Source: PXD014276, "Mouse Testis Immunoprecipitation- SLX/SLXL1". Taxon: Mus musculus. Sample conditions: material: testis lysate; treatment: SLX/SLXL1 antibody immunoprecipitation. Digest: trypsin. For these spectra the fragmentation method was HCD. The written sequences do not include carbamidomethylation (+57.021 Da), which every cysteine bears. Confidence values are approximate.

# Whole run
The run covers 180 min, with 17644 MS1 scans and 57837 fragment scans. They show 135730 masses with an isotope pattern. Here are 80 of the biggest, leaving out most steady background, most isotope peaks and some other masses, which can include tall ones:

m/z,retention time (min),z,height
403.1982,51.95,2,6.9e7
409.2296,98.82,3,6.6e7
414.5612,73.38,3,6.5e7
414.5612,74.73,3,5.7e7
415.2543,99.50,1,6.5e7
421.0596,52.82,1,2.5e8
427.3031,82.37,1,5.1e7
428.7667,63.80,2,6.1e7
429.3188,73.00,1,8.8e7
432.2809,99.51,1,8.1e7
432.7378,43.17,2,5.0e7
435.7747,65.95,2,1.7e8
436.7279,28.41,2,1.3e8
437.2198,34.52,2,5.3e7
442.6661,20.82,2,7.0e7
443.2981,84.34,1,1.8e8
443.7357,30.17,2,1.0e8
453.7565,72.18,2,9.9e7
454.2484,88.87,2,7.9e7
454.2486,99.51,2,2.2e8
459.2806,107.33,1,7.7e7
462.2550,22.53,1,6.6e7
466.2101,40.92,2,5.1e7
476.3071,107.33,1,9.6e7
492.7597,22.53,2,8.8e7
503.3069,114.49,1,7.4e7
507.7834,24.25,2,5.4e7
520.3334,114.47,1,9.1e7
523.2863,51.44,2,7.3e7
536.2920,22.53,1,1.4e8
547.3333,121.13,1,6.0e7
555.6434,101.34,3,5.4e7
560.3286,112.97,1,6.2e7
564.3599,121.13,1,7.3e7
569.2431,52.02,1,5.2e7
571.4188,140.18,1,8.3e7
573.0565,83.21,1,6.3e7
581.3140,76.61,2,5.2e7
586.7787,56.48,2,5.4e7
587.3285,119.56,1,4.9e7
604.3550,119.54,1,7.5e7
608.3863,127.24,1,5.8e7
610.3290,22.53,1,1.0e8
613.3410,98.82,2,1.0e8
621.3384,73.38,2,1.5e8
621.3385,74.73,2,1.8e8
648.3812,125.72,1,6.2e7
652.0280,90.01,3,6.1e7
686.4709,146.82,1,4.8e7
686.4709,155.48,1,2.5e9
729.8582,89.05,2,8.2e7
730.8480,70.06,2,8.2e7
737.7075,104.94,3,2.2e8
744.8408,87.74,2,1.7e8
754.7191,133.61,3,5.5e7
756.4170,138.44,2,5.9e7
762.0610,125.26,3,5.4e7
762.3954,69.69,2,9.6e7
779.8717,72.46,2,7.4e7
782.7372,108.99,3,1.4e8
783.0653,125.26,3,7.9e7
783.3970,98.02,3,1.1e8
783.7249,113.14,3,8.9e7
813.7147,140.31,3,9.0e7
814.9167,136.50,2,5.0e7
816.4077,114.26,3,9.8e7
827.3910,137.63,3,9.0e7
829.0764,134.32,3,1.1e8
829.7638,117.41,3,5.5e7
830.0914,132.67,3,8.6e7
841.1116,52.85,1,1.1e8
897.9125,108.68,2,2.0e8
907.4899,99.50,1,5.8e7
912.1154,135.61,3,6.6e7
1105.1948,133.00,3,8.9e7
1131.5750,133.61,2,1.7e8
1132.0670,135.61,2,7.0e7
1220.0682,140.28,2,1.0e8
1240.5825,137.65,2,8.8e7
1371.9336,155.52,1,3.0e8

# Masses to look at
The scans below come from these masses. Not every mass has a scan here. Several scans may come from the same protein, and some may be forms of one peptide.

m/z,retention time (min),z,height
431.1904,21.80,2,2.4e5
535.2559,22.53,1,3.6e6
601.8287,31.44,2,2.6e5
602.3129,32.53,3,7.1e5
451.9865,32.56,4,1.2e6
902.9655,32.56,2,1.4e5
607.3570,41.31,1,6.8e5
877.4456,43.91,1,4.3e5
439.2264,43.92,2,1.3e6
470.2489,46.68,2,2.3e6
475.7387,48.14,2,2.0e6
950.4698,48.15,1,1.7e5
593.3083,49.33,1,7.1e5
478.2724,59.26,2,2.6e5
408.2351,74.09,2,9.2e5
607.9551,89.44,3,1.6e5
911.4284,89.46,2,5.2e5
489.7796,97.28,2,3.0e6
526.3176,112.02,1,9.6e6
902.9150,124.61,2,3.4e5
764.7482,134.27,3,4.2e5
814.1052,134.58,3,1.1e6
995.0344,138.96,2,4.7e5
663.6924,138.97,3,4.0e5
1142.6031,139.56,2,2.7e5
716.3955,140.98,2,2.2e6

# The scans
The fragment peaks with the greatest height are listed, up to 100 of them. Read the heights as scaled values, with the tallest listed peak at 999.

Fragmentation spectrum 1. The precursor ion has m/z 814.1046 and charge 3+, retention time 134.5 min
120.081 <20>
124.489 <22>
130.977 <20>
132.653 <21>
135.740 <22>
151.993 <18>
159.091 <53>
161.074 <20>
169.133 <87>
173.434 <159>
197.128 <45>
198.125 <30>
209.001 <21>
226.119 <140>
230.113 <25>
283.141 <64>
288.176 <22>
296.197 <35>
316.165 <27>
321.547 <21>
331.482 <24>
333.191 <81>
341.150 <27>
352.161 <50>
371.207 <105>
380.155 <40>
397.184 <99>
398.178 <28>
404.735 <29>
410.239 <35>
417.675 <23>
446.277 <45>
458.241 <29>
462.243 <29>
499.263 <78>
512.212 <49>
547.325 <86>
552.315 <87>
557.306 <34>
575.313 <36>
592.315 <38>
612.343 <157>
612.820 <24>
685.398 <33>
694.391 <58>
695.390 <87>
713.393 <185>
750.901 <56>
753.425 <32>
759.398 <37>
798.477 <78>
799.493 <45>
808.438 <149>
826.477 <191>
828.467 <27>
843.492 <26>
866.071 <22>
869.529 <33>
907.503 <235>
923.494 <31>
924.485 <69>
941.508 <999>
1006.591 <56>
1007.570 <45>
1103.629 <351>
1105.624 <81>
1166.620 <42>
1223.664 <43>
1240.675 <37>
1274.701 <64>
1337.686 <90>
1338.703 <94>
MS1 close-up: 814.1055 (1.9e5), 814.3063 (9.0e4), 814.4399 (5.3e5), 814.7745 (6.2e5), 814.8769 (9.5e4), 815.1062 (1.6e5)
Interpreted peaks: y2 +WK at 333.191; y3 +L at 446.277; y4 +T at 547.325; y5 +F at 694.391; y6 +N at 808.438; y7 +V at 907.503; y8 +V at 1006.591; y9 +P at 1103.629; y9 2+ at 552.315; y11 +GN at 1274.701; b3 +RVD at 371.207; b4 +Q at 499.263; b5 +L at 612.343; b6 +T at 713.393; b7 +I at 826.477; b8 +D at 941.508; b10 +PQ at 1166.620; b12 +GN at 1337.686; y2-NH3 at 316.165; b2-NH3 2+ at 120.081; b6-H2O at 695.390; b7-H2O 2+ at 404.735; b8-H2O at 923.494; b8-NH3 at 924.485; b8-H2O 2+ at 462.243; a6 at 685.398; internal PV-CO at 169.133; internal PV at 197.128; internal PQ-CO at 198.125; internal PQ at 226.119; internal PQG at 283.141; internal PVV at 296.197; internal PQGN at 397.184; internal NPVV at 410.239; internal PVVNF at 557.306; imm. W at 159.091
Top candidate: RVDQLTIDPQGNPVVNFTLWK (99%)
From: Leucine-rich repeat-containing protein 49 (Lrrc49, Q91YK0)

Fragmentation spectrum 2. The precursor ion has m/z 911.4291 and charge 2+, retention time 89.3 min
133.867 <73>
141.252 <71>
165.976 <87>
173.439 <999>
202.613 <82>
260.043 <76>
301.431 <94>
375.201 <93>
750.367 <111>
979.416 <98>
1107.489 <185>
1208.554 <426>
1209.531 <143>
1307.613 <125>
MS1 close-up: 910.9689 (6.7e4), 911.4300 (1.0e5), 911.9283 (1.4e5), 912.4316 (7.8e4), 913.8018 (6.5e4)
Interpreted peaks: y3 +AER at 375.201; y6 +MIM at 750.367; y8 +ND at 979.416; y9 +Q at 1107.489; y10 +T at 1208.554; y11 +V at 1307.613
Top candidate: INGTEVTQNDMIMAER (90%)
From: Leucine-rich repeat-containing protein 49 (Lrrc49, Q91YK0)

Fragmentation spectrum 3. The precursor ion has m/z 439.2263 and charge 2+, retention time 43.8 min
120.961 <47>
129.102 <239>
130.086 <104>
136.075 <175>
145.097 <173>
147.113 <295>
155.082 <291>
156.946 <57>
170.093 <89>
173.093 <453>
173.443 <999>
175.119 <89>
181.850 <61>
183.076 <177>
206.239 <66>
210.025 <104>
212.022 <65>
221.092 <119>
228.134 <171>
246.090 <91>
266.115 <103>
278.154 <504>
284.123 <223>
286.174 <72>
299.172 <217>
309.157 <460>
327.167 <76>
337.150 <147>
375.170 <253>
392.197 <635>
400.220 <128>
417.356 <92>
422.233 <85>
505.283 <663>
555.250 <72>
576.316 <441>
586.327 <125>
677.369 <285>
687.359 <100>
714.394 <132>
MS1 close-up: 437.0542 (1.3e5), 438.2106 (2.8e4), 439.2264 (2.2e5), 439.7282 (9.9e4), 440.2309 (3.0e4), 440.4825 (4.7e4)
Interpreted peaks: y1 +K at 147.113; y2 +M at 278.154; y3 +N at 392.197; y4 +I at 505.283; y5 +A at 576.316; y6 +T at 677.369; y1-H2O at 129.102; y1-NH3 at 130.086; y3-NH3 at 375.170; b2-H2O at 183.076; b3-H2O at 284.123; a2 at 173.093; internal IN at 228.134; internal NM at 246.090; internal AIN at 299.172; internal TAIN at 400.220
Top candidate: EATAINMK (99%)
From: Leucine-rich repeat-containing protein 49 (Lrrc49, Q91YK0)

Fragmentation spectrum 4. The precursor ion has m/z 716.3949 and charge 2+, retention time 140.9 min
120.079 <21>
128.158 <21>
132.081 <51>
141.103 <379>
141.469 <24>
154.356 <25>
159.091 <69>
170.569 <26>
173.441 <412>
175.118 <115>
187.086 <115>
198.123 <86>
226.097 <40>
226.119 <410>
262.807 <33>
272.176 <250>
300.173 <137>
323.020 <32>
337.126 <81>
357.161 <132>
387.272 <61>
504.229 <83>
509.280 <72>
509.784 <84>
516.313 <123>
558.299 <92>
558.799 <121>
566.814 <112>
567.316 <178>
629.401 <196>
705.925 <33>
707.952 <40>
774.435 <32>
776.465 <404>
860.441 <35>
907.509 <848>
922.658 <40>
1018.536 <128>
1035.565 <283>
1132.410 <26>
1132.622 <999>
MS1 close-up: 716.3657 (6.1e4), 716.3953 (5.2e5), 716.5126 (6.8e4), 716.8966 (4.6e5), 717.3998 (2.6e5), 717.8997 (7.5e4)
Interpreted peaks: y1 +R at 175.118; y3 +LV at 387.272; y4 +E at 516.313; y5 +I at 629.401; y6 +F at 776.465; y7 +M at 907.509; y8 +Q at 1035.565; y9 +P at 1132.622; y9 2+ at 566.814; b2 +LW at 300.173; y8-NH3 at 1018.536; y8-H2O 2+ at 509.280; y9-NH3 2+ at 558.299; a2 at 272.176; internal PQ-CO at 198.123; internal PQ at 226.119; internal PQM at 357.161; internal PQMF at 504.229; imm. F at 120.079; imm. W at 159.091; y8-H2O 2+ isotope at 509.784; y9-NH3 2+ isotope at 558.799
Top candidate: LWPQMFIELVR (99%)
From: Leucine-rich repeat-containing protein 49 (Lrrc49, Q91YK0)

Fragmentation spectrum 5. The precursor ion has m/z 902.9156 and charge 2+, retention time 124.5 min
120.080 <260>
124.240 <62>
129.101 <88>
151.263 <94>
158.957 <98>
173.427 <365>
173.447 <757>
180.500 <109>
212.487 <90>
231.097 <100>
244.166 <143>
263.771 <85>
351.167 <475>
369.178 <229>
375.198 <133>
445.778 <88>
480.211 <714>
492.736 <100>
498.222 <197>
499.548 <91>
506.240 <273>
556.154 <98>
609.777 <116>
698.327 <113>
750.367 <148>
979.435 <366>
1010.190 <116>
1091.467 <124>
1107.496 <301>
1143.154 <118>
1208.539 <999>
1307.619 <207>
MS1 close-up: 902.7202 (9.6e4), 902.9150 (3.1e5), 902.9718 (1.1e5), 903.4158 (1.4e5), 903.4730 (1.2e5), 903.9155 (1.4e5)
Compared with scan 2, this peptide measures about 17.03 Da lighter. Shared peaks include that scan's y3, y6, y8, y9, y10 and y11.
Interpreted peaks: y3 +AER at 375.198; y4 +M at 506.240; y6 +MI at 750.367; y8 +ND at 979.435; y9 +Q at 1107.496; y10 +T at 1208.539; y11 +V at 1307.619; b4 at 369.178; b5 +E at 498.222; b4-H2O at 351.167; b5-H2O at 480.211; internal TE at 231.097
Top candidate: IN(-17.03)GTEVTQNDMIMAER (70%)
From: Leucine-rich repeat-containing protein 49 (Lrrc49, Q91YK0), if the peptide is right

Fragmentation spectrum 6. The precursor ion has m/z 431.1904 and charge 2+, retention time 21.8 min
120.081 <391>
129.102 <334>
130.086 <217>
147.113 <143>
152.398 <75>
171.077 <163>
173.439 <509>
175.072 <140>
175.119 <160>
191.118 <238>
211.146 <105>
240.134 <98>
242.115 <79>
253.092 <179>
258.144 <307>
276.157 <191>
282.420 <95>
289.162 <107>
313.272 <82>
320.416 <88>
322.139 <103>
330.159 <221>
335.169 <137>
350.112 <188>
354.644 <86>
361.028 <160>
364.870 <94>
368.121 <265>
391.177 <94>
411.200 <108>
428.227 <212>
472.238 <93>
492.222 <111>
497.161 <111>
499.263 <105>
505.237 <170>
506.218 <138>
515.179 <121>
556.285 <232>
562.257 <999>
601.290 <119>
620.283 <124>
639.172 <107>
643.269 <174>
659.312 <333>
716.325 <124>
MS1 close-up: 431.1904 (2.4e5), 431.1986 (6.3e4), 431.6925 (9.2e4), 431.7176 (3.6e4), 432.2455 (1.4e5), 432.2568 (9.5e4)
Interpreted peaks: y1 +R at 175.119; y2 +N at 289.162; y4 +SE at 505.237; y5 +G at 562.257; y6 +P at 659.312; y6 2+ at 330.159; a2 at 175.072; internal SPG at 242.115
Top candidate: DSPGSENR (98%)
From: E3 ubiquitin-protein ligase MYCBP2 (Mycbp2, Q7TPH6)

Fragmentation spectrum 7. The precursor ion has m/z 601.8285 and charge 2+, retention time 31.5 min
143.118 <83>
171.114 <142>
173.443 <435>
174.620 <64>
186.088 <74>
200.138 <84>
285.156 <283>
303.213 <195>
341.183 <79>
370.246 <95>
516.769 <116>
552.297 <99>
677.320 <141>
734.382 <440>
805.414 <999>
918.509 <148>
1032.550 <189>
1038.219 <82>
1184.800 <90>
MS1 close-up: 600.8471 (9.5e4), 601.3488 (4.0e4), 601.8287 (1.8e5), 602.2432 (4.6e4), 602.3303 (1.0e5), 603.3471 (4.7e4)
Interpreted peaks: y2 +RK at 303.213; y6 at 734.382; y7 +A at 805.414; y8 +I at 918.509; y9 +N at 1032.550; y9 2+ at 516.769; y10 2+ +A at 552.297; b2 +VA at 171.114; b3 +N at 285.156; a2 at 143.118; internal AN at 186.088
Top candidate: VANIASTQDRK (99%)
From: Leucine-rich repeat-containing protein 49 (Lrrc49, Q91YK0)

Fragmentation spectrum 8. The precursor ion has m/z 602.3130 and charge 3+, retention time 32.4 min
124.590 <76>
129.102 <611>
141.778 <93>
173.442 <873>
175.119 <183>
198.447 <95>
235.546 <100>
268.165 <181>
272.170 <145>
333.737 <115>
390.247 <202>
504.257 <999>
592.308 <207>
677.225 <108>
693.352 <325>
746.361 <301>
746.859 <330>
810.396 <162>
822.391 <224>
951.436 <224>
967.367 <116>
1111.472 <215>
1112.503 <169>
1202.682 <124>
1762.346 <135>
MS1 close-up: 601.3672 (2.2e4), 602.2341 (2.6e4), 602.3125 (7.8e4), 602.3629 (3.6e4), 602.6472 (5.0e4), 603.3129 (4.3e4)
Interpreted peaks: y1 +R at 175.119; y3 +SK at 390.247; y5 +SD at 592.308; y6 +T at 693.352; y7 +E at 822.391; y8 +E at 951.436; y9 +C at 1111.472; y13 2+ at 746.361; y14 2+ +K at 810.396; internal PGI at 268.165; y13 2+ isotope at 746.859
Top candidate: GKKPGIICEETSDSKR (99%)
From: Leucine-rich repeat-containing protein 49 (Lrrc49, Q91YK0)

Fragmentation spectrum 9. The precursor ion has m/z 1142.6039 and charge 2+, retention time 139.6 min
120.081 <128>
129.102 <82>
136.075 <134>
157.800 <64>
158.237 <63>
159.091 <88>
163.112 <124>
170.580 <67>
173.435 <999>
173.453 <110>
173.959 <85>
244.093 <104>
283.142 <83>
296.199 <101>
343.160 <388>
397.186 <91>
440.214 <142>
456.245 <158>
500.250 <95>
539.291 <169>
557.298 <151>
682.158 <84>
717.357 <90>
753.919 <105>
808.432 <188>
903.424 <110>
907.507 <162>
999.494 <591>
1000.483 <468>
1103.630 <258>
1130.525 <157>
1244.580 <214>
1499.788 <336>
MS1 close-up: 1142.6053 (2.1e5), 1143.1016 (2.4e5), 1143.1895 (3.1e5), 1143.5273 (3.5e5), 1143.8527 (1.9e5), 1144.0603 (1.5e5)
Against scan 1, this peptide measures about 156.10 Da lighter. Recurring here: that scan's y6, y7 and y9. Moved by the same mass: that scan's b4 to 343.160 (b3 here), b5 to 456.245 (b4 here), b6 to 557.298 (b5 here).
Interpreted peaks: y6 at 808.432; y7 +V at 907.507; y9 +PV at 1103.630; y13 at 1499.788; b3 +VDQ at 343.160; b4 +L at 456.245; b5 +T at 557.298; y1-H2O at 129.102; b5-H2O at 539.291; internal PQG at 283.142; internal PVV at 296.199; internal PQGN at 397.186; imm. F at 120.081; imm. W at 159.091
Top candidate: VDQLTIDPQGNPVVNFTLWK (90%)
From: Leucine-rich repeat-containing protein 49 (Lrrc49, Q91YK0)

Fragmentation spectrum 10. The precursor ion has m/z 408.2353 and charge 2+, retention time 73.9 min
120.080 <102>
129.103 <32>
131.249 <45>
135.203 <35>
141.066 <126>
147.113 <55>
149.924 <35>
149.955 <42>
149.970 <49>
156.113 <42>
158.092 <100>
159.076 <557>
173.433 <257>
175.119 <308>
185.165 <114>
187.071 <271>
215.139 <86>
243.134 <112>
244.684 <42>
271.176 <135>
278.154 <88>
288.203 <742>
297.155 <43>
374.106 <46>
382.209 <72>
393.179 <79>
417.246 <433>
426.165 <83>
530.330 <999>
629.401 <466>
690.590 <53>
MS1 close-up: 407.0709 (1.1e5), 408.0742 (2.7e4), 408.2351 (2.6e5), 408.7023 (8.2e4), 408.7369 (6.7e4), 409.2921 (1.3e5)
Interpreted peaks: y1 +R at 175.119; y2 +I at 288.203; y3 +E at 417.246; y4 +I at 530.330; y5 +V at 629.401; b2 +DA at 187.071; y1-NH3 at 158.092; y2-NH3 at 271.176; a2 at 159.076; internal IE-CO at 215.139; internal IE at 243.134
Top candidate: DAVIEIR (99%)
From: Leucine-rich repeat-containing protein 49 (Lrrc49, Q91YK0)

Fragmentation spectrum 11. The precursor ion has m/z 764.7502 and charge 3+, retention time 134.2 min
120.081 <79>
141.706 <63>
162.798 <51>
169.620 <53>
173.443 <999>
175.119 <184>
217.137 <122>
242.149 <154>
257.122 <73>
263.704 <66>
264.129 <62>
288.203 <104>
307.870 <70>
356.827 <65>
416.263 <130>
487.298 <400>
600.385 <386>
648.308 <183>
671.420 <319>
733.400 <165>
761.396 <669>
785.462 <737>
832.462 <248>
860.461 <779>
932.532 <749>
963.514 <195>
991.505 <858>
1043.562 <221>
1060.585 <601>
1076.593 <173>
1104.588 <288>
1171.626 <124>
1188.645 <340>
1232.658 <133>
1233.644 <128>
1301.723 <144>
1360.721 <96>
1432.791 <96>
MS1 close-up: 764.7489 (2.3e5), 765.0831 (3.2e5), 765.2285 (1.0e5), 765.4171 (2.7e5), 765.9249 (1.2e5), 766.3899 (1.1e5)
Interpreted peaks: y1 +R at 175.119; y2 +L at 288.203; y3 +Q at 416.263; y4 +A at 487.298; y5 +L at 600.385; y6 +A at 671.420; y7 +N at 785.462; y8 +F at 932.532; y9 +Q at 1060.585; y10 +Q at 1188.645; y11 +L at 1301.723; y12 +M at 1432.791; b5 at 648.308; b6 +L at 761.396; b7 +V at 860.461; b8 +M at 991.505; b9 +L at 1104.588; b10 +Q at 1232.658; b11 +Q at 1360.721; y9-NH3 at 1043.562; y10-NH3 at 1171.626; a6 at 733.400; a7 at 832.462; a8 at 963.514; a9 at 1076.593; internal LQ at 242.149; internal QQ at 257.122; imm. F at 120.081
Top candidate: FRETNLVMLQQFNALAQLR (99%)
From: Leucine-rich repeat-containing protein 49 (Lrrc49, Q91YK0)

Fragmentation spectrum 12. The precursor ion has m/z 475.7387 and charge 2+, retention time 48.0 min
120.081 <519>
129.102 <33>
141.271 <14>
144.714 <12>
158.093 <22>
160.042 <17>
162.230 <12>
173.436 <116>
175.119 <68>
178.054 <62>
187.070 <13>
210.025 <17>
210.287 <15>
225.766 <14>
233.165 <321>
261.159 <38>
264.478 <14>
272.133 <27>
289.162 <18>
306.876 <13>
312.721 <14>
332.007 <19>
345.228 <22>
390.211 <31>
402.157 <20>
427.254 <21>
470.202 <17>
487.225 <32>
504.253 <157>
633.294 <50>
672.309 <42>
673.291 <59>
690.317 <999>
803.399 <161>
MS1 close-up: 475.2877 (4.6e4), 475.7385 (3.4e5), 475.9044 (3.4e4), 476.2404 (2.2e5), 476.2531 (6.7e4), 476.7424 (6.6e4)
Interpreted peaks: y1 +R at 175.119; y2 +N at 289.162; y3 +T at 390.211; y4 +N at 504.253; y5 +E at 633.294; y6 +G at 690.317; y7 +L at 803.399; b2 +FL at 261.159; y1-NH3 at 158.093; y2-NH3 at 272.133; y4-NH3 at 487.225; y6-H2O at 672.309; y6-NH3 at 673.291; a2 at 233.165; internal GE at 187.070; imm. F at 120.081
Top candidate: FLGENTNR (99%)
From: Leucine-rich repeat-containing protein 49 (Lrrc49, Q91YK0)

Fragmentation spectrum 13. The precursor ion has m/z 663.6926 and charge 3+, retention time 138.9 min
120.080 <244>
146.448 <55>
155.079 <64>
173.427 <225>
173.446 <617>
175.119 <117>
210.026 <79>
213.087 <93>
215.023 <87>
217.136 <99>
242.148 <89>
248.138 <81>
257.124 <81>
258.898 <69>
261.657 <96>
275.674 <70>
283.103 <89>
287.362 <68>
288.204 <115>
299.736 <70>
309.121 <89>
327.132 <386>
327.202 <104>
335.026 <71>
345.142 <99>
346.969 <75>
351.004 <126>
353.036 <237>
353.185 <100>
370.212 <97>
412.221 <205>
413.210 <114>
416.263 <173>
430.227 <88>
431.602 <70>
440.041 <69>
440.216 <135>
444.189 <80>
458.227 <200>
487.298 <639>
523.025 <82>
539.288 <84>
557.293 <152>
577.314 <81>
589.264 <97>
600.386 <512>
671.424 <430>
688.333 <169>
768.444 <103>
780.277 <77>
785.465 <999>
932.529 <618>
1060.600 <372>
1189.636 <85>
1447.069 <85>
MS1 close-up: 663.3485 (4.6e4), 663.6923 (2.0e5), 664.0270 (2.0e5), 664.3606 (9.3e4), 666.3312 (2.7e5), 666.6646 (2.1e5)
Against scan 11, this peptide measures about 303.17 Da lighter. The peaks in common include scan 11's y2, y3, y4, y5, y6, y7, y8 and y9. Moved by the same mass: scan 11's b5 to 345.142 (b3 here), b6 to 458.227 (b4 here), b7 to 557.293 (b5 here), b8 to 688.333 (b6 here).
Interpreted peaks: y1 +R at 175.119; y2 +L at 288.204; y3 +Q at 416.263; y4 +A at 487.298; y5 +L at 600.386; y6 +A at 671.424; y7 +N at 785.465; y8 +F at 932.529; y9 +Q at 1060.600; b3 +ETN at 345.142; b4 +L at 458.227; b5 +V at 557.293; b6 +M at 688.333; y7-NH3 at 768.444; b2-H2O at 213.087; b3-H2O at 327.132; b4-H2O at 440.216; b5-H2O at 539.288; internal QQ at 257.124; internal NLV at 327.202; internal LQQ at 370.212; imm. F at 120.080
Top candidate: ETNLVMLQQFNALAQLR (99%)
From: Leucine-rich repeat-containing protein 49 (Lrrc49, Q91YK0)

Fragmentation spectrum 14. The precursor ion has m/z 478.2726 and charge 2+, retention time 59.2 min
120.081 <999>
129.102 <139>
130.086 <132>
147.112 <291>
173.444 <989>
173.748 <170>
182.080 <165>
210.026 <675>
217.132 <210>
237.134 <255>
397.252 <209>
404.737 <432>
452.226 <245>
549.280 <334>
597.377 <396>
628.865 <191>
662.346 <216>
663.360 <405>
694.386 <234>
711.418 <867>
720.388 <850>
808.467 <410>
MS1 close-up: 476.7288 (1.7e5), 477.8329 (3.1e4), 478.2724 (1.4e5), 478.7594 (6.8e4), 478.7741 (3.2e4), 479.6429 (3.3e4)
Interpreted peaks: y1 +K at 147.112; y3 +HL at 397.252; y5 +SL at 597.377; y6 +N at 711.418; y7 +P at 808.467; y7 2+ at 404.737; y1-H2O at 129.102; y1-NH3 at 130.086; y6-NH3 at 694.386; a2 at 217.132; internal NSLH at 452.226; internal PNSLH at 549.280; imm. F at 120.081
Top candidate: FPNSLHLK (95%)
From: Leucine-rich repeat-containing protein 49 (Lrrc49, Q91YK0)

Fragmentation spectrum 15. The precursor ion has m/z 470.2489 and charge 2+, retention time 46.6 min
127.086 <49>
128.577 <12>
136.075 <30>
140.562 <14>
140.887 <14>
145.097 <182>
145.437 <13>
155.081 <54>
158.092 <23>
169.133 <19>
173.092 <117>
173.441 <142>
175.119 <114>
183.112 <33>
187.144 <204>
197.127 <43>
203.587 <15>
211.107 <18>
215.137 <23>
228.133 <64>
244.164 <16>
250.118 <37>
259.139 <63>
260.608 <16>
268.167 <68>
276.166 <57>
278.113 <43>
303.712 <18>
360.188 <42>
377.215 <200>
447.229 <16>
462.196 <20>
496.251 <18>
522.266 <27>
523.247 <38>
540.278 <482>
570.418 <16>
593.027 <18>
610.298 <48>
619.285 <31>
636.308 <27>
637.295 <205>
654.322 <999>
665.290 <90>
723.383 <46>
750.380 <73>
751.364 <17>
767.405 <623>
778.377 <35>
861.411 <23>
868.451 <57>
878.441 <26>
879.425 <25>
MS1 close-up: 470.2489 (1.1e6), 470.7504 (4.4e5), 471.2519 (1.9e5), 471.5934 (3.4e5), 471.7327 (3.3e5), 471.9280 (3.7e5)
Interpreted peaks: y1 +R at 175.119; y2 +T at 276.166; y3 +T at 377.215; y4 +Y at 540.278; y5 +N at 654.322; y6 +L at 767.405; y7 +T at 868.451; b2 +AT at 173.092; y1-NH3 at 158.092; y2-NH3 at 259.139; y3-NH3 at 360.188; y4-H2O at 522.266; y4-NH3 at 523.247; y5-H2O at 636.308; y5-NH3 at 637.295; y6-NH3 at 750.380; b2-H2O at 155.081; b3-H2O at 268.167; a2 at 145.097; internal TL-CO at 187.144; internal TL-H2O at 197.127; internal TL at 215.137; internal LN at 228.133; internal NY-CO at 250.118; internal NY at 278.113; imm. Y at 136.075
Top candidate: ATLNYTTR (99%)
From: Leucine-rich repeat-containing protein 49 (Lrrc49, Q91YK0)

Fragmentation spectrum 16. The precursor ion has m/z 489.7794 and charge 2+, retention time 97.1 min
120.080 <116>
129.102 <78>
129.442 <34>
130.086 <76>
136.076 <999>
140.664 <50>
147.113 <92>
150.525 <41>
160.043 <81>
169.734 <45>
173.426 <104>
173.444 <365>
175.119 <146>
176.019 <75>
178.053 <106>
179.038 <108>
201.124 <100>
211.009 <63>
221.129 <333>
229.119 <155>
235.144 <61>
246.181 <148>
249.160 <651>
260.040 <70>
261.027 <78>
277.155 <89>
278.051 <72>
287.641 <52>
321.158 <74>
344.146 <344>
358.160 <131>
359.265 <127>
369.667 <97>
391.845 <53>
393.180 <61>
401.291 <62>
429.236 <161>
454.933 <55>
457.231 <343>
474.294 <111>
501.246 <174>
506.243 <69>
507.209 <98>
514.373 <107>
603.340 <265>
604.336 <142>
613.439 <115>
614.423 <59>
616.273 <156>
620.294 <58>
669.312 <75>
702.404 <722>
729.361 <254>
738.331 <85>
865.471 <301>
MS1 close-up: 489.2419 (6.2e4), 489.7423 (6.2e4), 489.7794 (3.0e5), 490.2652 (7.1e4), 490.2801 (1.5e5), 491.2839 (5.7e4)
Interpreted peaks: y1 +K at 147.113; y2 +V at 246.181; y3 +L at 359.265; y4 +D at 474.294; y5 +E at 603.340; y6 +V at 702.404; y7 +Y at 865.471; b2 +LY at 277.155; b5 +VED at 620.294; y1-H2O at 129.102; y1-NH3 at 130.086; a2 at 249.160; internal VE-CO at 201.124; internal VE at 229.119; internal VED at 344.146; internal EDL at 358.160; internal VEDL at 457.231; internal YVED at 507.209; imm. Y at 136.076
Top candidate: LYVEDLVK (99%)
From: Leucine-rich repeat-containing protein 49 (Lrrc49, Q91YK0)

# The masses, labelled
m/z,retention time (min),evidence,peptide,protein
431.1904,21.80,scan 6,DSPGSENR,Mycbp2
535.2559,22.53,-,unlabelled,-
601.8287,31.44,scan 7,VANIASTQDRK,Lrrc49
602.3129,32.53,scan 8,GKKPGIICEETSDSKR,Lrrc49
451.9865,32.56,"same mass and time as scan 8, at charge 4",GKKPGIICEETSDSKR,Lrrc49
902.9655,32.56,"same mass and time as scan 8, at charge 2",GKKPGIICEETSDSKR,Lrrc49
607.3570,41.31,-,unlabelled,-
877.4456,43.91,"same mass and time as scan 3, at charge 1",EATAINMK,Lrrc49
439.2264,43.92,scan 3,EATAINMK,Lrrc49
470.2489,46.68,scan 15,ATLNYTTR,Lrrc49
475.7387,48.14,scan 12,FLGENTNR,Lrrc49
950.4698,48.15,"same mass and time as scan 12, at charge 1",FLGENTNR,Lrrc49
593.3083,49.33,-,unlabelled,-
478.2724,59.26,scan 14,FPNSLHLK,Lrrc49
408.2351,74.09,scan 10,DAVIEIR,Lrrc49
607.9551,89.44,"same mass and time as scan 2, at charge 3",INGTEVTQNDMIMAER,Lrrc49
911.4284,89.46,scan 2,INGTEVTQNDMIMAER,Lrrc49
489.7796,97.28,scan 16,LYVEDLVK,Lrrc49
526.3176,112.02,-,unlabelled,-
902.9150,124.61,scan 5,IN(-17.03)GTEVTQNDMIMAER (uncertain),"Lrrc49, if the peptide is right"
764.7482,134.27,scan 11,FRETNLVMLQQFNALAQLR,Lrrc49
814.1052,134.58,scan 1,RVDQLTIDPQGNPVVNFTLWK,Lrrc49
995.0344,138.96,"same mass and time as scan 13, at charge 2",ETNLVMLQQFNALAQLR,Lrrc49
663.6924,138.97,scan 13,ETNLVMLQQFNALAQLR,Lrrc49
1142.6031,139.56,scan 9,VDQLTIDPQGNPVVNFTLWK,Lrrc49
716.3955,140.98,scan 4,LWPQMFIELVR,Lrrc49

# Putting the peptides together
- Scans 1, 2, 3, 4, 7, 8, 9, 10, 11, 12, 13, 14, 15 and 16: 14 peptides of Leucine-rich repeat-containing protein 49 (Lrrc49, Q91YK0). These scans cover residues 355-365, 465-512, 527-542, 580-611, 630-645 and 652-669 of its 686 residues. Scan 5 may belong here too.